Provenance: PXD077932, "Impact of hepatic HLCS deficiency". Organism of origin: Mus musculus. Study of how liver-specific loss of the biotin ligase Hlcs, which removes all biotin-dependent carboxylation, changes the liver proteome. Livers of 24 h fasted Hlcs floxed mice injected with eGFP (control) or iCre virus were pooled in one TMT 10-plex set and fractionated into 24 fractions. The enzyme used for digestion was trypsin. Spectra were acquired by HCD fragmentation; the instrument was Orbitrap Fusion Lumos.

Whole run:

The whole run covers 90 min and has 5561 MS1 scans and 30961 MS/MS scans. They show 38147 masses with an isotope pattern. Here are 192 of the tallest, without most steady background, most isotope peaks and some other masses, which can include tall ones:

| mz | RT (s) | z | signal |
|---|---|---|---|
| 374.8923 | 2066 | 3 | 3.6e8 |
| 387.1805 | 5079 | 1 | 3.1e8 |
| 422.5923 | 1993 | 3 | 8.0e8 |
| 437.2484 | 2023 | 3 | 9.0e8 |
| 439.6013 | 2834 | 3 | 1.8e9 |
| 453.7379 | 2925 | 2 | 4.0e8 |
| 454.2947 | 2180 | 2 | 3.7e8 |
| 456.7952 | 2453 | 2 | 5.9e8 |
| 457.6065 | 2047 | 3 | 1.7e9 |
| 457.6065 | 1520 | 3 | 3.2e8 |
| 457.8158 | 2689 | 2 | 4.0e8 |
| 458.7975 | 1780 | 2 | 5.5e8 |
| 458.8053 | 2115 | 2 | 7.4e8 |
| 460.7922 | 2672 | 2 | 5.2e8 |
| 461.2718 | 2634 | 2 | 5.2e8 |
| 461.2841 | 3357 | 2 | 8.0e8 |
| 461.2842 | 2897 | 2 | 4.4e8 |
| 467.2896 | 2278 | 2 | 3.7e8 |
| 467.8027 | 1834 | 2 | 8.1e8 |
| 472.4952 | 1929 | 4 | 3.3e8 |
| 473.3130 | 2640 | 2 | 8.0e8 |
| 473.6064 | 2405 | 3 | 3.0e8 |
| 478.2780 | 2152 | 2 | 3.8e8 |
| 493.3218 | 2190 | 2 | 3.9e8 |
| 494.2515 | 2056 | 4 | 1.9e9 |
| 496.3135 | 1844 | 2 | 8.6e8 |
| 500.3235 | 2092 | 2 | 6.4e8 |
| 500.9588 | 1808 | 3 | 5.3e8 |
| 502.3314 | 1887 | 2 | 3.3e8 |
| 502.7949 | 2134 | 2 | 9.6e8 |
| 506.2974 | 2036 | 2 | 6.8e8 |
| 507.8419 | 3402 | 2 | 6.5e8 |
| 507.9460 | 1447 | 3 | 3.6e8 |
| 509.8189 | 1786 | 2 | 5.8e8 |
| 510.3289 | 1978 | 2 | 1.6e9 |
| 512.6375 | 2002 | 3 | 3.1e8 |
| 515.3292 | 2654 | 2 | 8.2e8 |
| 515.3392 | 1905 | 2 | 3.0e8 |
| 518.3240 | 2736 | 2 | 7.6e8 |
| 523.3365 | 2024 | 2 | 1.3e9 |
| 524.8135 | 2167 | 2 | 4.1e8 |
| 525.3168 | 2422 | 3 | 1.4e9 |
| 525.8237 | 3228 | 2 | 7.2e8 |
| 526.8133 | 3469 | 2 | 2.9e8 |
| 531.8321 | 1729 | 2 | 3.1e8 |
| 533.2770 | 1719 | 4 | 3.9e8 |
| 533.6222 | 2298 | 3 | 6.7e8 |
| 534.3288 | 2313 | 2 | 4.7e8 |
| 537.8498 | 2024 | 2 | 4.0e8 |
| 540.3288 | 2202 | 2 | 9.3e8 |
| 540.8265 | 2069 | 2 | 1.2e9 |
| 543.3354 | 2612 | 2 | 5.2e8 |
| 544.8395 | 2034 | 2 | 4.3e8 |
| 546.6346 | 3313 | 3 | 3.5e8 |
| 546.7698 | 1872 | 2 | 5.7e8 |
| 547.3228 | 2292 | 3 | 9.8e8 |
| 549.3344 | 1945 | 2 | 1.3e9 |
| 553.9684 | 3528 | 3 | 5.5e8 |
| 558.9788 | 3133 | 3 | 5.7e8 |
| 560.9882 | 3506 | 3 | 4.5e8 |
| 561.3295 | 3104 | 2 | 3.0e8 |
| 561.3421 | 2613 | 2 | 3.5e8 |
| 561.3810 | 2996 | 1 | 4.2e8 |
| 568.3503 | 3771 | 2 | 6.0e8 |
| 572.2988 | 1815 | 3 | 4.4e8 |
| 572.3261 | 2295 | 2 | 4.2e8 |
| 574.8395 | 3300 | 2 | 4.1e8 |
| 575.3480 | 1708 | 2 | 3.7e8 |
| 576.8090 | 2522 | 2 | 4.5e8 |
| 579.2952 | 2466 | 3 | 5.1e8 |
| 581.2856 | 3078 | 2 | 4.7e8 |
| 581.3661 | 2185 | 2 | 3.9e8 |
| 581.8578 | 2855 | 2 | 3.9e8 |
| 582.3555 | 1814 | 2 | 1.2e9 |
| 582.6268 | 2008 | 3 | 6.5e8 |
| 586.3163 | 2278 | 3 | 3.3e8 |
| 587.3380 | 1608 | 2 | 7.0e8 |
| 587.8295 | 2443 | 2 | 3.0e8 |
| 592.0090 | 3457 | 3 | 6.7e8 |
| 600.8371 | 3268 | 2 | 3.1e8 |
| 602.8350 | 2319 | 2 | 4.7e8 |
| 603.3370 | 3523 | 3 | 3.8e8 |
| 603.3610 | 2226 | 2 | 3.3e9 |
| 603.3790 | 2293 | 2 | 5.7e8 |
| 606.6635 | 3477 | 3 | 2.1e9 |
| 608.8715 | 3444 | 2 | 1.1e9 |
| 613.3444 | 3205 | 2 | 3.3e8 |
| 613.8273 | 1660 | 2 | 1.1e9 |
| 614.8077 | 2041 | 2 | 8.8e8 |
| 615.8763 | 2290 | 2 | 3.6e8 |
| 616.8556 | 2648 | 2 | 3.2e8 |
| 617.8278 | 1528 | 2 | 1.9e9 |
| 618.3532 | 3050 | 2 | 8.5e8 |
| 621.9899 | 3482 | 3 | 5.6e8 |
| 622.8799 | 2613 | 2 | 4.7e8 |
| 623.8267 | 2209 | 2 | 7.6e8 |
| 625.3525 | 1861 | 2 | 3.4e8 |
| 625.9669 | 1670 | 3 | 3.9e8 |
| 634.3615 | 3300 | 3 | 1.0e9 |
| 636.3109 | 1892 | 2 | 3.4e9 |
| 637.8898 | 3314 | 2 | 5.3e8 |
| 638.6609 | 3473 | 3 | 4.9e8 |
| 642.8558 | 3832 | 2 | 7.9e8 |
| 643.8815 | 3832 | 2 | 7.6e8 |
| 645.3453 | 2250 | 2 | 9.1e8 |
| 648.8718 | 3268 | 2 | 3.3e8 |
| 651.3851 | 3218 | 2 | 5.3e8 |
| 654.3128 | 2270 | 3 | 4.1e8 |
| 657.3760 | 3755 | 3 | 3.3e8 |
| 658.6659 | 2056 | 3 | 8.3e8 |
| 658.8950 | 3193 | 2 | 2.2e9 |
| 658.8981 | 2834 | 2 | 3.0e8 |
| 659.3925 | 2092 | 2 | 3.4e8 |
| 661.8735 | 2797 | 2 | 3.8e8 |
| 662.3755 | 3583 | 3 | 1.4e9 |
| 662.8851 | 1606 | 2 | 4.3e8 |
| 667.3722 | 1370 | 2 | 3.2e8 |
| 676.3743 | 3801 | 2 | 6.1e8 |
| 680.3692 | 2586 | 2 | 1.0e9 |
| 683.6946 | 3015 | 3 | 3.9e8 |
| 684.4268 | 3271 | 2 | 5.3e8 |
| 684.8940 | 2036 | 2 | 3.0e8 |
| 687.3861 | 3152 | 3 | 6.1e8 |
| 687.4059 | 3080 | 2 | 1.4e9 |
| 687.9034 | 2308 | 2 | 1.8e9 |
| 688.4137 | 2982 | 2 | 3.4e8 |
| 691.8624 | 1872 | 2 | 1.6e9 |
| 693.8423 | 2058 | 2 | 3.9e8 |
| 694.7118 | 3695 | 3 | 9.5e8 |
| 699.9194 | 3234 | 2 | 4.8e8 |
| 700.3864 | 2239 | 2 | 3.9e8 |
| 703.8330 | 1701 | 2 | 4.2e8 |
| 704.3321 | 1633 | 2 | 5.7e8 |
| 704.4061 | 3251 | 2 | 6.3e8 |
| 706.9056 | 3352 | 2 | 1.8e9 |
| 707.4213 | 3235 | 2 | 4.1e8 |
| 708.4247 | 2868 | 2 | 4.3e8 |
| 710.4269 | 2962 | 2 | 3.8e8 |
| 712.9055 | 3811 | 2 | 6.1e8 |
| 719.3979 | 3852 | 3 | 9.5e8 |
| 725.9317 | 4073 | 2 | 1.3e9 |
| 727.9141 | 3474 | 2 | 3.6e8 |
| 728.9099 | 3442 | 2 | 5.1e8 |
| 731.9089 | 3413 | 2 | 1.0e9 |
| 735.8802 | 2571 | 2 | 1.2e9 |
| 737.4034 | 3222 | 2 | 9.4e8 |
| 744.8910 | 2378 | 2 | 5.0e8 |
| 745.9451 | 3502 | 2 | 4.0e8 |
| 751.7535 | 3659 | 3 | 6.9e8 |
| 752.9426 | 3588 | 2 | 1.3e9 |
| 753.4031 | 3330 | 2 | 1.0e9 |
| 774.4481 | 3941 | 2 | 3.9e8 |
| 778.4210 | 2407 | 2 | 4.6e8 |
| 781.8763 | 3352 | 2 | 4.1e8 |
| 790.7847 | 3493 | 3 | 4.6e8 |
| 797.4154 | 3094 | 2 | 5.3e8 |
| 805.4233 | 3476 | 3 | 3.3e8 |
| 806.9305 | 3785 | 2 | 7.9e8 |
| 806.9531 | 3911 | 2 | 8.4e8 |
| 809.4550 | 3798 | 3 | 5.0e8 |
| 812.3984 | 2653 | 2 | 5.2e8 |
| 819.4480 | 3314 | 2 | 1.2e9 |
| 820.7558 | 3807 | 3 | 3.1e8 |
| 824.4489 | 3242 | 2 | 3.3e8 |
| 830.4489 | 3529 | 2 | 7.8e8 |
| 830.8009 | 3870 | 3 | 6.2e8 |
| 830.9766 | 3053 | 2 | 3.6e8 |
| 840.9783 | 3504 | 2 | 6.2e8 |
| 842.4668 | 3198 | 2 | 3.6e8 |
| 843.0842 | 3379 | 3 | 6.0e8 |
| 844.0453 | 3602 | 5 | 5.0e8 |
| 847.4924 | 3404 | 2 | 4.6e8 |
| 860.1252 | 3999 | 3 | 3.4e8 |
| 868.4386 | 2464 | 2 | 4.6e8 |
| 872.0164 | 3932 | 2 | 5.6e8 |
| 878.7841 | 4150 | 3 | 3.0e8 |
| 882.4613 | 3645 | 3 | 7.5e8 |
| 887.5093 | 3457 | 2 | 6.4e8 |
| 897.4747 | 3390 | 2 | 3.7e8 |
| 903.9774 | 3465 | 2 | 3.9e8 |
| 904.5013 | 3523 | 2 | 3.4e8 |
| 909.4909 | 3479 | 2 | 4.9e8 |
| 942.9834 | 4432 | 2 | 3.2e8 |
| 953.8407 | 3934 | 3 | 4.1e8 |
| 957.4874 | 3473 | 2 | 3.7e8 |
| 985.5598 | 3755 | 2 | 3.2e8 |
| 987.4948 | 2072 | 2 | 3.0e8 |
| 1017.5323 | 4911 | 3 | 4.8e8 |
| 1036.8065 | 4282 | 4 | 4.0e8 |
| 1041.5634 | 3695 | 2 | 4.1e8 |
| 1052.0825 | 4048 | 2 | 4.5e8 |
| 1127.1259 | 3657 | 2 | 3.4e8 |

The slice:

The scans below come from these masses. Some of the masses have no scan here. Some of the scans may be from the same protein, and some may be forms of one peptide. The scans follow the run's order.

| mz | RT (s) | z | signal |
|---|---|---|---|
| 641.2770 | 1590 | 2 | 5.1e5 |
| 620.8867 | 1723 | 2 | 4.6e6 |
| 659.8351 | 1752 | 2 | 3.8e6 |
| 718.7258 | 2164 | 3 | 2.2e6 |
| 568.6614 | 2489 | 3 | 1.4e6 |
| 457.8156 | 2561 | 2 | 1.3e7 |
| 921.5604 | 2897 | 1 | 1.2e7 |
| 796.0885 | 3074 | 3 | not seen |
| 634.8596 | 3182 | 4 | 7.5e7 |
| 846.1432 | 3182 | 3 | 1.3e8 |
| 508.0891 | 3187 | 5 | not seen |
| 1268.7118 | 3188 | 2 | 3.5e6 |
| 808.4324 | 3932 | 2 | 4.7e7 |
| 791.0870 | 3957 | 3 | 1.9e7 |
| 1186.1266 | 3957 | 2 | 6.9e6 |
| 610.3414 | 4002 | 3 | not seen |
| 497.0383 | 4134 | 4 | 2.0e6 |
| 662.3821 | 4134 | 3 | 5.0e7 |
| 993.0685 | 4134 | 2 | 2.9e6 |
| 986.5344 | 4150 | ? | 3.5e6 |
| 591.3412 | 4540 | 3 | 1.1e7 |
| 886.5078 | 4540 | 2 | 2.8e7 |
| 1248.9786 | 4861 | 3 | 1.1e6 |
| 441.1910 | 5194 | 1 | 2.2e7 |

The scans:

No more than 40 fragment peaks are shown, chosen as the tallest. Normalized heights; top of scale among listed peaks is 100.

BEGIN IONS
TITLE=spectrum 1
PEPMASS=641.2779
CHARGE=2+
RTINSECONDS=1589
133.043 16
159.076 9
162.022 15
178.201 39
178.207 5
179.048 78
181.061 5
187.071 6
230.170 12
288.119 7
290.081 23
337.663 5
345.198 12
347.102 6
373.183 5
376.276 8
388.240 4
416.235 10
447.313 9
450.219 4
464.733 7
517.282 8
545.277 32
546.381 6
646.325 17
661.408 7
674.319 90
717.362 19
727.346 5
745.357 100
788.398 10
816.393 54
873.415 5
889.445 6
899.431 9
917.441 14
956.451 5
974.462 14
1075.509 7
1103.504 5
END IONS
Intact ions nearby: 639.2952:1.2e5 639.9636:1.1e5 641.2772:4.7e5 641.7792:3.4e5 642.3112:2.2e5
Proposed peptide: [+229.1629]-DAEEAATGEC[+57.0215] (99%)
Assigned peaks: {"133.043": "imm. C(cam)", "159.076": "internal TG", "179.048": "y1", "187.071": "internal GE", "230.170": "cleaved tag", "288.119": "internal TGE", "290.081": "y2-H2O", "345.198": "b1", "347.102": "y3-H2O", "388.240": "a2", "416.235": "b2", "517.282": "a3", "545.277": "b3", "646.325": "a4", "674.319": "b4", "717.362": "a5", "727.346": "b5-H2O", "745.357": "b5", "788.398": "a6", "816.393": "b6", "889.445": "a7", "899.431": "b7-H2O", "917.441": "b7", "956.451": "b8-H2O", "974.462": "b8", "1075.509": "a9", "1103.504": "b9"}

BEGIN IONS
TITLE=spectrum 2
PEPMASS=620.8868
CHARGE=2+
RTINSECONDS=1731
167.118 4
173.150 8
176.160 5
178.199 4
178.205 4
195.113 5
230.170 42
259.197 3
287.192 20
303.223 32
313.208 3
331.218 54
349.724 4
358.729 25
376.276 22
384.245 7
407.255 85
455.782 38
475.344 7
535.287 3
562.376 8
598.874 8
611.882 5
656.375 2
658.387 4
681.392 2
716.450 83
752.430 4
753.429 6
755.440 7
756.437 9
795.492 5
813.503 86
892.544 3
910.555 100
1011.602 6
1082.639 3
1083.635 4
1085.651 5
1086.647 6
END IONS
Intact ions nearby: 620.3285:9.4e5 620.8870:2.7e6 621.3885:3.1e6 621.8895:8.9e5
Proposed peptide: [+229.1629]-TPPPGSVK[+229.1629] (99%)
Assigned peaks: {"167.118": "internal PP-CO", "195.113": "internal PP", "230.170": "cleaved tag", "303.223": "a1", "331.218": "b1", "349.724": "y5-H2O 2+", "358.729": "y5 2+", "376.276": "y1", "407.255": "y6 2+", "455.782": "y7 2+", "475.344": "y2", "535.287": "internal PPPGSV", "562.376": "y3", "611.882": "precursor-H2O 2+", "716.450": "y5", "795.492": "y6-H2O", "813.503": "y6", "892.544": "y7-H2O", "910.555": "y7"}

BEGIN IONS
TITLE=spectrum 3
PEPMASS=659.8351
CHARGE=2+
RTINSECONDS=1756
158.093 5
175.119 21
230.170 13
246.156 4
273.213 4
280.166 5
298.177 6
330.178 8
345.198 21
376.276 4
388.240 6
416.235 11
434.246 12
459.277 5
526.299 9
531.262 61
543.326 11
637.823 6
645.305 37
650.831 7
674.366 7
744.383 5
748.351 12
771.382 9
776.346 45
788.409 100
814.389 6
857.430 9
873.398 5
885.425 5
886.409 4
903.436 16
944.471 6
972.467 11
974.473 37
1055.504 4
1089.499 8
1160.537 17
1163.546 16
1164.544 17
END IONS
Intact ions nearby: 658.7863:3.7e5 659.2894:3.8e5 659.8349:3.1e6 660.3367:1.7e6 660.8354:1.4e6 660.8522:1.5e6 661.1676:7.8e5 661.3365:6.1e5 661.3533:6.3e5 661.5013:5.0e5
Proposed peptide: [+229.1629]-DAN[+0.9840]NMPVTAR (99%)
Assigned peaks: {"158.093": "y1-NH3", "175.119": "y1", "230.170": "cleaved tag", "246.156": "y2", "280.166": "internal PVT-H2O", "298.177": "internal PVT", "330.178": "y3-NH3", "345.198": "b1", "388.240": "a2", "416.235": "b2", "526.299": "y5-NH3", "531.262": "b3", "543.326": "y5", "645.305": "b4", "650.831": "precursor-H2O 2+", "674.366": "y6", "748.351": "a5", "771.382": "y7-NH3", "776.346": "b5", "788.409": "y7", "873.398": "b6", "885.425": "y8-H2O", "886.409": "y8-NH3", "903.436": "y8", "944.471": "a7", "972.467": "b7", "974.473": "y9", "1055.504": "b8-H2O"}

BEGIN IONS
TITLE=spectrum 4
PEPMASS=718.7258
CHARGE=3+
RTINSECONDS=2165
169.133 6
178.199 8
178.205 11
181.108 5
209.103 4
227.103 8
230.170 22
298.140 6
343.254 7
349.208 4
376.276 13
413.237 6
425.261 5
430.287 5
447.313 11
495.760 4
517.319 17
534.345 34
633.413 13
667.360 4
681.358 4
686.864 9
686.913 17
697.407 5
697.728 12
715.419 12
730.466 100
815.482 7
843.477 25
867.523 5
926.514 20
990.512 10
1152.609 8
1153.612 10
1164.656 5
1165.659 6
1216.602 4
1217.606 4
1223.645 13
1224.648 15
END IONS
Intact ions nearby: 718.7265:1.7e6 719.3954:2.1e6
Proposed peptide: [+229.1629]-LSSPTQM[+15.9949]PEAHPVSAK[+229.1629] (99%)
Assigned peaks: {"181.108": "internal AH-CO", "209.103": "internal AH", "227.103": "internal PE", "230.170": "cleaved tag", "298.140": "internal PEA", "343.254": "b1", "376.276": "y1", "425.261": "y6-H2O 2+", "430.287": "b2", "447.313": "y2", "517.319": "b3", "534.345": "y3", "633.413": "y4", "697.407": "b5-H2O", "715.419": "b5", "730.466": "y5", "815.482": "a6", "843.477": "b6", "867.523": "y6", "926.514": "b7-CH4SO", "990.512": "b7", "1152.609": "b9-CH4SO", "1153.612": "b9-CH4SO isotope", "1164.656": "y9", "1165.659": "y9 isotope", "1216.602": "b9", "1217.606": "b9 isotope", "1223.645": "b10-CH4SO", "1224.648": "b10-CH4SO isotope"}

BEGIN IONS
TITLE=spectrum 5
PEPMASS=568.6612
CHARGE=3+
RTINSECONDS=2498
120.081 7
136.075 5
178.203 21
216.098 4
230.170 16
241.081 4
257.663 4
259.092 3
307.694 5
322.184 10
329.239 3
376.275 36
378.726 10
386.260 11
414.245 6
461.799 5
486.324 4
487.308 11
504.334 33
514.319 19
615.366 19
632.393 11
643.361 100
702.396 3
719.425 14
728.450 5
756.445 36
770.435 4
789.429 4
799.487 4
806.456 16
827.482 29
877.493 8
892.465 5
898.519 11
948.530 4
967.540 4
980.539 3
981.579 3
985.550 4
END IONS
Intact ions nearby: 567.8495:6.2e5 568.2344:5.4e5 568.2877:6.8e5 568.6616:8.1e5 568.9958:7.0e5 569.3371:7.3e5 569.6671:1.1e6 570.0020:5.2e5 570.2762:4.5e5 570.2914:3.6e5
Proposed peptide: [+229.1629]-GVQELAASSQQK[+229.1629] (99%)
Assigned peaks: {"216.098": "internal SQ", "230.170": "cleaved tag", "376.275": "y1", "386.260": "b2", "486.324": "a3", "487.308": "y2-NH3", "504.334": "y2", "514.319": "b3", "615.366": "y3-NH3", "632.393": "y3", "643.361": "b4", "702.396": "y4-NH3", "719.425": "y4", "728.450": "a5", "756.445": "b5", "789.429": "y5-NH3", "799.487": "a6", "806.456": "y5", "827.482": "b6", "877.493": "y6", "898.519": "b7", "948.530": "y7", "967.540": "b8-H2O", "985.550": "b8"}

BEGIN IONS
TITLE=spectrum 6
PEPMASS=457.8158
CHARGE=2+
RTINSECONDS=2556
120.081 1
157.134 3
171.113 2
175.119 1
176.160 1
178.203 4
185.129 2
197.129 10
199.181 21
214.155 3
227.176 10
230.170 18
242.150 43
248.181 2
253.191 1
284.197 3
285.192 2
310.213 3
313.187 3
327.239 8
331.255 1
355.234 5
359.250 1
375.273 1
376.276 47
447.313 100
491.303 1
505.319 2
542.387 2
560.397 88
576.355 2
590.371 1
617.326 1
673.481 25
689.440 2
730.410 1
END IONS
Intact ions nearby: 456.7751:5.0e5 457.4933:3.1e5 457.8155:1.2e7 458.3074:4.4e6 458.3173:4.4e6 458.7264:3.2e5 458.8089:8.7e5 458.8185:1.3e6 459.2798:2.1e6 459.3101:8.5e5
Proposed peptide: GAIILAK[+229.1629] (95%)
Assigned peaks: {"157.134": "internal AI-CO", "185.129": "internal AI", "199.181": "internal II-CO", "214.155": "a3", "227.176": "internal II", "230.170": "cleaved tag", "242.150": "b3", "327.239": "a4", "355.234": "b4", "359.250": "y1-NH3", "376.276": "y1", "447.313": "y2", "542.387": "y3-H2O", "560.397": "y3", "673.481": "y4"}

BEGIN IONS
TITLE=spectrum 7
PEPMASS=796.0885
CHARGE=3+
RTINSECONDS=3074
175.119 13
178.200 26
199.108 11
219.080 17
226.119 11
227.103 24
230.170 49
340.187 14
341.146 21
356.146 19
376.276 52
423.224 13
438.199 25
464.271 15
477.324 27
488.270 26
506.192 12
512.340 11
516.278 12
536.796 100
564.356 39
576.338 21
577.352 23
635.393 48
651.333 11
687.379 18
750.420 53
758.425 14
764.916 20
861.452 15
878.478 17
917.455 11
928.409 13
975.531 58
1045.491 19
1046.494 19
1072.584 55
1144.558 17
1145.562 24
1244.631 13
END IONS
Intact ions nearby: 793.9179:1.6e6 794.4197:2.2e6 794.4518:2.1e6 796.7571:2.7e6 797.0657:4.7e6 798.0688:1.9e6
Proposed peptide: M[+15.9949]AK[+229.1629]PEEVLVVENDQGEVVR (85%)
Assigned peaks: {"175.119": "y1", "219.080": "b2", "230.170": "cleaved tag", "512.340": "b3-CH4SO", "576.338": "b3", "687.379": "y6", "1045.491": "y9", "1046.494": "y9 isotope", "1144.558": "y10"}

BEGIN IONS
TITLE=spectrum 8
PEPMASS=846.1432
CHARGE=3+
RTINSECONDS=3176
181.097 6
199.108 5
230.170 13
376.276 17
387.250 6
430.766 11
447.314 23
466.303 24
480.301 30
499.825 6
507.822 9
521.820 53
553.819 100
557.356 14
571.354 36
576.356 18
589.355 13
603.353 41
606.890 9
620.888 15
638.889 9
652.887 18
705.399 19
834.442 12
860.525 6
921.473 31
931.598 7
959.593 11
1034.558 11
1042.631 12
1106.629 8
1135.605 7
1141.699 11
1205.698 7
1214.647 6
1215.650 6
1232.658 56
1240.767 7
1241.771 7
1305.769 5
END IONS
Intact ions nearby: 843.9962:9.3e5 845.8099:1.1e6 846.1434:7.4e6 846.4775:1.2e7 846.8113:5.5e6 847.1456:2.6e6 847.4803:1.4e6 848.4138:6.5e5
Proposed peptide: [+229.1629]-K[+229.1629]GESVM[+15.9949]VVPTLSEEEAK[+229.1629] (99%)
Assigned peaks: {"181.097": "internal PT-H2O", "199.108": "internal PT", "230.170": "cleaved tag", "376.276": "y1", "387.250": "b3 2+", "430.766": "b4 2+", "447.314": "y2", "480.301": "b5 2+", "553.819": "b6 2+", "576.356": "y3", "603.353": "b7 2+", "652.887": "b8 2+", "705.399": "y4", "834.442": "y5", "860.525": "b4", "921.473": "y6", "931.598": "a5", "959.593": "b5", "1034.558": "y7", "1042.631": "b6-CH4SO", "1106.629": "b6", "1135.605": "y8", "1141.699": "b7-CH4SO", "1205.698": "b7", "1214.647": "y9-H2O", "1215.650": "y9-H2O isotope", "1232.658": "y9", "1240.767": "b8-CH4SO", "1241.771": "b8-CH4SO isotope"}

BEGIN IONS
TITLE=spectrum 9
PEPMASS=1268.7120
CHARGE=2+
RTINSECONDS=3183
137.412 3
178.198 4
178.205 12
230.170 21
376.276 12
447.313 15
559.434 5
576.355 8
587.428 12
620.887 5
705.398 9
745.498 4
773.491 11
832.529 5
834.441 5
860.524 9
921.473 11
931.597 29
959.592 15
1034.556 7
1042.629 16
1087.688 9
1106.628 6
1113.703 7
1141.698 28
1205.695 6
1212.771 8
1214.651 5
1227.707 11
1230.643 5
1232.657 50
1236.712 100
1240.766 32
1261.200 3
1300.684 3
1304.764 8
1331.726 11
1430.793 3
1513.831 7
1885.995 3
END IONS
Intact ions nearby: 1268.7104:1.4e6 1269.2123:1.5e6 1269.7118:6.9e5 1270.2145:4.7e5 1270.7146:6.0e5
The same neutral mass as scan 8, at another charge and at about the same time. Recurring here: that scan's y1, y2, y3, y4, y5, y6, y7 and y9.
Proposed peptide: [+229.1629]-K[+229.1629]GESVM[+15.9949]VVPTLSEEEAK[+229.1629] (99%)
Assigned peaks: {"230.170": "cleaved tag", "376.276": "y1", "447.313": "y2", "559.434": "a1", "576.355": "y3", "587.428": "b1", "705.398": "y4", "745.498": "a3", "773.491": "b3", "832.529": "a4", "834.441": "y5", "860.524": "b4", "921.473": "y6", "931.597": "a5", "959.592": "b5", "1034.556": "y7", "1042.629": "b6-CH4SO", "1106.628": "b6", "1141.698": "b7-CH4SO", "1205.695": "b7", "1214.651": "y9-H2O", "1232.657": "y9", "1236.712": "precursor-CH4SO 2+", "1240.766": "b8-CH4SO", "1304.764": "b8", "1331.726": "y10", "1430.793": "y11", "1513.831": "y12-CH4SO", "1885.995": "y16-CH4SO"}

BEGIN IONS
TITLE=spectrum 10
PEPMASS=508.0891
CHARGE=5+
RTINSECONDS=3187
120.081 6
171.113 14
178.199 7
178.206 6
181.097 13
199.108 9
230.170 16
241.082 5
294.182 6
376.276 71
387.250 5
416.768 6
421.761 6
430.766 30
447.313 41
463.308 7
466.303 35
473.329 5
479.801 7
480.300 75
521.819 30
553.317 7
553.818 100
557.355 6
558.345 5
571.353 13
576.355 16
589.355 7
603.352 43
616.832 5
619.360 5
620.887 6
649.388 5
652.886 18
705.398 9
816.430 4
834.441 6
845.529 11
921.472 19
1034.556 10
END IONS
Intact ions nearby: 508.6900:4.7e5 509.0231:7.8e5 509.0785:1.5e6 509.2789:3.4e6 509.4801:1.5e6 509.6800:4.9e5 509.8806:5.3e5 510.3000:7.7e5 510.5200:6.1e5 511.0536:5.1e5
Same neutral mass as scan 9, in a different charge state and at about the same time. The peaks in common include that scan's y1, y2, y3, y4, y5, y6 and y7.
Proposed peptide: [+229.1629]-K[+229.1629]GESVM[+15.9949]VVPTLSEEEAK[+229.1629] (99%)
Assigned peaks: {"171.113": "internal PT-CO", "181.097": "internal PT-H2O", "199.108": "internal PT", "230.170": "cleaved tag", "376.276": "y1", "387.250": "b3 2+", "421.761": "b4-H2O 2+", "430.766": "b4 2+", "447.313": "y2", "480.300": "b5 2+", "553.818": "b6 2+", "558.345": "y3-H2O", "576.355": "y3", "603.352": "b7 2+", "616.832": "y9 2+", "652.886": "b8 2+", "705.398": "y4", "816.430": "y5-H2O", "834.441": "y5", "921.472": "y6", "1034.556": "y7"}

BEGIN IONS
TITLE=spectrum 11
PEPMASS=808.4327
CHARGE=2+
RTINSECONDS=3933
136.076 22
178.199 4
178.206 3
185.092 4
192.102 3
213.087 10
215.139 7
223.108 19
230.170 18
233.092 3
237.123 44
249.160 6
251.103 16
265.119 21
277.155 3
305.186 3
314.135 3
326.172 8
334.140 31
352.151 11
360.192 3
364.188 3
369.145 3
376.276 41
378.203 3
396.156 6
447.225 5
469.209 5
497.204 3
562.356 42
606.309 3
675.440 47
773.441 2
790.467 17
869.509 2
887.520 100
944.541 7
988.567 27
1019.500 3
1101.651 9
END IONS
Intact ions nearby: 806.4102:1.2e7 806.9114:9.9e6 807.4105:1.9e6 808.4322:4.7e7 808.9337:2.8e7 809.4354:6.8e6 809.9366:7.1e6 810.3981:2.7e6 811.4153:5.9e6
Proposed peptide: TYSYLTPDLWK[+229.1629] (99%)
Assigned peaks: {"136.076": "imm. Y", "185.092": "internal PD-CO", "213.087": "internal PD", "215.139": "internal LT", "223.108": "internal YS-CO", "230.170": "cleaved tag", "233.092": "internal YS-H2O", "237.123": "a2", "249.160": "internal YL-CO", "251.103": "internal YS", "265.119": "b2", "277.155": "internal YL", "314.135": "internal TPD", "326.172": "internal PDL", "334.140": "b3-H2O", "352.151": "b3", "360.192": "internal YLT-H2O", "364.188": "internal SYL", "376.276": "y1", "378.203": "internal YLT", "497.204": "b4-H2O", "562.356": "y2", "675.440": "y3", "773.441": "y4-NH3", "790.467": "y4", "869.509": "y5-H2O", "887.520": "y5", "988.567": "y6", "1101.651": "y7"}

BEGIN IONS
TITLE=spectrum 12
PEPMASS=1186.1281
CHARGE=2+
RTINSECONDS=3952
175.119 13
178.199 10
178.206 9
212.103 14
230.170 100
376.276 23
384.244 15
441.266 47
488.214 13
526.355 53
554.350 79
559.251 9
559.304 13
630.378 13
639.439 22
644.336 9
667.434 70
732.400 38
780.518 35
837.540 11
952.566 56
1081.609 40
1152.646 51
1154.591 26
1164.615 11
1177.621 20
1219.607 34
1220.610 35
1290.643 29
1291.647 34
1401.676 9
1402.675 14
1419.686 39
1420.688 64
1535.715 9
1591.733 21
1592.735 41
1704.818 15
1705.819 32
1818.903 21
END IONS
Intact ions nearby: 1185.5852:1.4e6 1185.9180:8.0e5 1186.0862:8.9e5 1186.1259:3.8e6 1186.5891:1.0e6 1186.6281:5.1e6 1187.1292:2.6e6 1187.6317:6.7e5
Proposed peptide: [+229.1629]-PGGLLLGDEAPNFEANTTIGR (99%)
Assigned peaks: {"175.119": "y1", "212.103": "internal PN", "230.170": "cleaved tag", "384.244": "b2", "441.266": "b3", "488.214": "internal PNFE", "526.355": "a4", "554.350": "b4", "559.251": "internal PNFEA", "639.439": "a5", "644.336": "y6-NH3", "667.434": "b5", "732.400": "y7", "780.518": "b6", "837.540": "b7", "952.566": "b8", "1081.609": "b9", "1152.646": "b10", "1177.621": "precursor-NH3 2+", "1219.607": "y11", "1220.610": "y11 isotope", "1290.643": "y12", "1291.647": "y12 isotope", "1401.676": "y13-H2O", "1402.675": "y13-H2O isotope", "1419.686": "y13", "1420.688": "y13 isotope", "1591.733": "y15", "1704.818": "y16"}

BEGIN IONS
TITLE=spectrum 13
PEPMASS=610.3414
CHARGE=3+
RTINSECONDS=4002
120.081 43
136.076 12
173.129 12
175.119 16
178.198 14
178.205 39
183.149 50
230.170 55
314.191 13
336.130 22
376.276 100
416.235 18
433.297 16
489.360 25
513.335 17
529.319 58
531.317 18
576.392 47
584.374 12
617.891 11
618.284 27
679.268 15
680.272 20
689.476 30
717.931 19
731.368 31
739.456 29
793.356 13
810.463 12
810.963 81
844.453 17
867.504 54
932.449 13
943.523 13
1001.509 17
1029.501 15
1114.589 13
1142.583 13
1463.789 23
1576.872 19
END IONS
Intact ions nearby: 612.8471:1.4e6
Proposed peptide: [+229.1629]-ADIPLM[+15.9949]VIIGEQER (99%)
Assigned peaks: {"175.119": "y1", "230.170": "cleaved tag", "416.235": "b2", "529.319": "b3", "618.284": "y5", "731.368": "y6", "739.456": "b5", "844.453": "y7", "943.523": "y8"}

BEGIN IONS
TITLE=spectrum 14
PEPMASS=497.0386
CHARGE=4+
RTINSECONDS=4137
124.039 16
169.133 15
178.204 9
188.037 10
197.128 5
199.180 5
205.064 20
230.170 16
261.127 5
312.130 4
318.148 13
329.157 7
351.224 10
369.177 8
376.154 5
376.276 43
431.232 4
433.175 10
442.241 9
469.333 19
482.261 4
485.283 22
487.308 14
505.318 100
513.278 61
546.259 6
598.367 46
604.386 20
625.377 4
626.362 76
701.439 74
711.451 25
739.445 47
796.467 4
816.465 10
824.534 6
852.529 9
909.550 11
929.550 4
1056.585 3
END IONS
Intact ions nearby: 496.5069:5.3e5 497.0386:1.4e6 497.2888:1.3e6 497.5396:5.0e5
Proposed peptide: GRDLAILLGM[+15.9949]LDPVEK[+229.1629] (99%)
Assigned peaks: {"169.133": "internal PV-CO", "197.128": "internal PV", "205.064": "internal GM[+15.9949]", "230.170": "cleaved tag", "261.127": "internal M[+15.9949]L", "312.130": "b3-NH3", "318.148": "internal LGM[+15.9949]", "329.157": "b3", "351.224": "y4 2+", "376.154": "internal M[+15.9949]LD", "376.276": "y1", "431.232": "internal LLGM[+15.9949]", "433.175": "internal GM[+15.9949]LD", "442.241": "b4", "485.283": "a5", "487.308": "y2-H2O", "505.318": "y2", "513.278": "b5", "598.367": "a6", "604.386": "y3", "626.362": "b6", "701.439": "y4", "711.451": "a7", "739.445": "b7", "816.465": "y5", "824.534": "a8", "852.529": "b8", "909.550": "b9", "929.550": "y6", "1056.585": "b10"}

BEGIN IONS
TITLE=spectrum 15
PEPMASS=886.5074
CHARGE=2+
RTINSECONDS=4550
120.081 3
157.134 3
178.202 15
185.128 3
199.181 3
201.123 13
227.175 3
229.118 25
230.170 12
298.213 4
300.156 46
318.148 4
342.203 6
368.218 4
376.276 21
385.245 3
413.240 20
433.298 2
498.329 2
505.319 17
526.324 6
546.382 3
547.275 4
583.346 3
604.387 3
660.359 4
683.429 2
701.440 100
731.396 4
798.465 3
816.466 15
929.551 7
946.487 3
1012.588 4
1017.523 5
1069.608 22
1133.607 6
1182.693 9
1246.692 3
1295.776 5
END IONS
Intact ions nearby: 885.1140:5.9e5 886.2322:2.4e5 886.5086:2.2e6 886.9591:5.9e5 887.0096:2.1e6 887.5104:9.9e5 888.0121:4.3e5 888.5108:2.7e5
Compared with scan 14, this peptide measures about 213.13 Da lighter. Shared peaks include scan 14's y1, y2, y3, y4, y5 and y6. Shifted by that mass: that scan's b4 to 229.118 (b2 here), b5 to 300.156 (b3 here), b6 to 413.240 (b4 here), b7 to 526.324 (b5 here).
Proposed peptide: DLAILLGM[+15.9949]LDPVEK[+229.1629] (99%)
Assigned peaks: {"157.134": "internal LA-CO", "185.128": "internal LA", "199.181": "internal IL-CO", "201.123": "a2", "227.175": "internal IL", "229.118": "b2", "230.170": "cleaved tag", "298.213": "internal LAI", "300.156": "b3", "318.148": "internal LGM[+15.9949]", "376.276": "y1", "385.245": "a4", "413.240": "b4", "498.329": "a5", "505.319": "y2", "526.324": "b5", "604.387": "y3", "683.429": "y4-H2O", "701.440": "y4", "816.466": "y5", "929.551": "y6", "1012.588": "y7-CH4SO", "1069.608": "y8-CH4SO", "1133.607": "y8", "1182.693": "y9-CH4SO", "1246.692": "y9", "1295.776": "y10-CH4SO"}

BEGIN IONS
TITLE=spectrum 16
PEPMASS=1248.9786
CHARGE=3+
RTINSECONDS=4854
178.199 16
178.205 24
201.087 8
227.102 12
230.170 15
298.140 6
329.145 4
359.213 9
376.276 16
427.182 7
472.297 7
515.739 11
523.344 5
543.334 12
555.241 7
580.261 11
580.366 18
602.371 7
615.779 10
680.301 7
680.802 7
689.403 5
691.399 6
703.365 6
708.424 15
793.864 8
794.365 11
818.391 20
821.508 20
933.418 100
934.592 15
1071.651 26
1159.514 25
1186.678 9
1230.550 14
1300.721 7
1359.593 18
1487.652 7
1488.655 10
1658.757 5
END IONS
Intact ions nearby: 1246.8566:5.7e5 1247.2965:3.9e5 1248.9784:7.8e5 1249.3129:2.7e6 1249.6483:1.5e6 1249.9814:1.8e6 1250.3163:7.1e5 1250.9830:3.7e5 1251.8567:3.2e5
Proposed peptide: [+229.1629]-ELAC[+57.0215]DDPEAEQVALLAVDYLNN[+0.9840]HLLQGFK[+229.1629] (95%)
Assigned peaks: {"201.087": "internal EA", "227.102": "internal PE", "230.170": "cleaved tag", "298.140": "internal PEA", "329.145": "internal AEQ", "359.213": "b1", "376.276": "y1", "427.182": "internal PEAE", "472.297": "b2", "523.344": "y2", "543.334": "b3", "555.241": "internal PEAEQ", "580.366": "y3", "691.399": "y4-NH3", "703.365": "b4", "708.424": "y4", "818.391": "b5", "821.508": "y5", "933.418": "b6", "934.592": "y6", "1071.651": "y7", "1159.514": "b8", "1186.678": "y8", "1230.550": "b9", "1300.721": "y9", "1359.593": "b10", "1487.652": "b11", "1488.655": "b11 isotope"}

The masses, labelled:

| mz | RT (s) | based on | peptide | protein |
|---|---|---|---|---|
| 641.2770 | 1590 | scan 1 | [+229.1629]-DAEEAATGEC[+57.0215] | Kng1 |
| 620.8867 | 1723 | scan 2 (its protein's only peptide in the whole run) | [+229.1629]-TPPPGSVK[+229.1629] | Scamp1 (rests on one peptide) |
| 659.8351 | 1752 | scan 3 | [+229.1629]-DAN[+0.9840]NMPVTAR | a variant or close relative of Prdx6 |
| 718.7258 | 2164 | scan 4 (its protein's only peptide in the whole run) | [+229.1629]-LSSPTQM[+15.9949]PEAHPVSAK[+229.1629] | Pnpla8 (rests on one peptide) |
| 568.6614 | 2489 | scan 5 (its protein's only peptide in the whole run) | [+229.1629]-GVQELAASSQQK[+229.1629] | Calcoco1 (rests on one peptide) |
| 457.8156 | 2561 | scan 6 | GAIILAK[+229.1629] | Rps2 |
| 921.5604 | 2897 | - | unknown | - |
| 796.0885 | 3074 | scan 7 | M[+15.9949]AK[+229.1629]PEEVLVVENDQGEVVR | Xpo1 |
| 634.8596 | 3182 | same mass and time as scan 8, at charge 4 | [+229.1629]-K[+229.1629]GESVM[+15.9949]VVPTLSEEEAK[+229.1629] | Prdx6 |
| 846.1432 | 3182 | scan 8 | [+229.1629]-K[+229.1629]GESVM[+15.9949]VVPTLSEEEAK[+229.1629] | Prdx6 |
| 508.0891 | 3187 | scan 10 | [+229.1629]-K[+229.1629]GESVM[+15.9949]VVPTLSEEEAK[+229.1629] | Prdx6 |
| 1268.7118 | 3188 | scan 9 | [+229.1629]-K[+229.1629]GESVM[+15.9949]VVPTLSEEEAK[+229.1629] | Prdx6 |
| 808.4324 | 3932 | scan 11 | TYSYLTPDLWK[+229.1629] | Rps2 |
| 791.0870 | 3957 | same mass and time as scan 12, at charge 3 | [+229.1629]-PGGLLLGDEAPNFEANTTIGR | Prdx6 |
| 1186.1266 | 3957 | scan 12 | [+229.1629]-PGGLLLGDEAPNFEANTTIGR | Prdx6 |
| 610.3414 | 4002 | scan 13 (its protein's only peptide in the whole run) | [+229.1629]-ADIPLM[+15.9949]VIIGEQER | Hars2 (rests on one peptide) |
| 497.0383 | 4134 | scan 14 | GRDLAILLGM[+15.9949]LDPVEK[+229.1629] | Prdx6 |
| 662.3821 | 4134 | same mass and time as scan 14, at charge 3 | GRDLAILLGM[+15.9949]LDPVEK[+229.1629] | Prdx6 |
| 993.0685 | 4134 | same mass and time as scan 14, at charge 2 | GRDLAILLGM[+15.9949]LDPVEK[+229.1629] | Prdx6 |
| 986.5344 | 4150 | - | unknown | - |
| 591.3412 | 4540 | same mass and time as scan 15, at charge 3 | DLAILLGM[+15.9949]LDPVEK[+229.1629] | Prdx6 |
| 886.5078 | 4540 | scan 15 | DLAILLGM[+15.9949]LDPVEK[+229.1629] | Prdx6 |
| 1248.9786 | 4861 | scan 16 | [+229.1629]-ELAC[+57.0215]DDPEAEQVALLAVDYLNN[+0.9840]HLLQGFK[+229.1629] | Ahsg |
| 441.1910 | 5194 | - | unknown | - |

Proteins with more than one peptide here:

- Scans 3, 8, 9, 10, 12, 14 and 15: 5 peptides of Peroxiredoxin-6 (Prdx6, O08709) or of its close relatives.
- Scans 6 and 11: 2 peptides of Small ribosomal subunit protein uS5 (Rps2, P25444). These scans cover residues 153-159 and 247-257 of its 293 residues.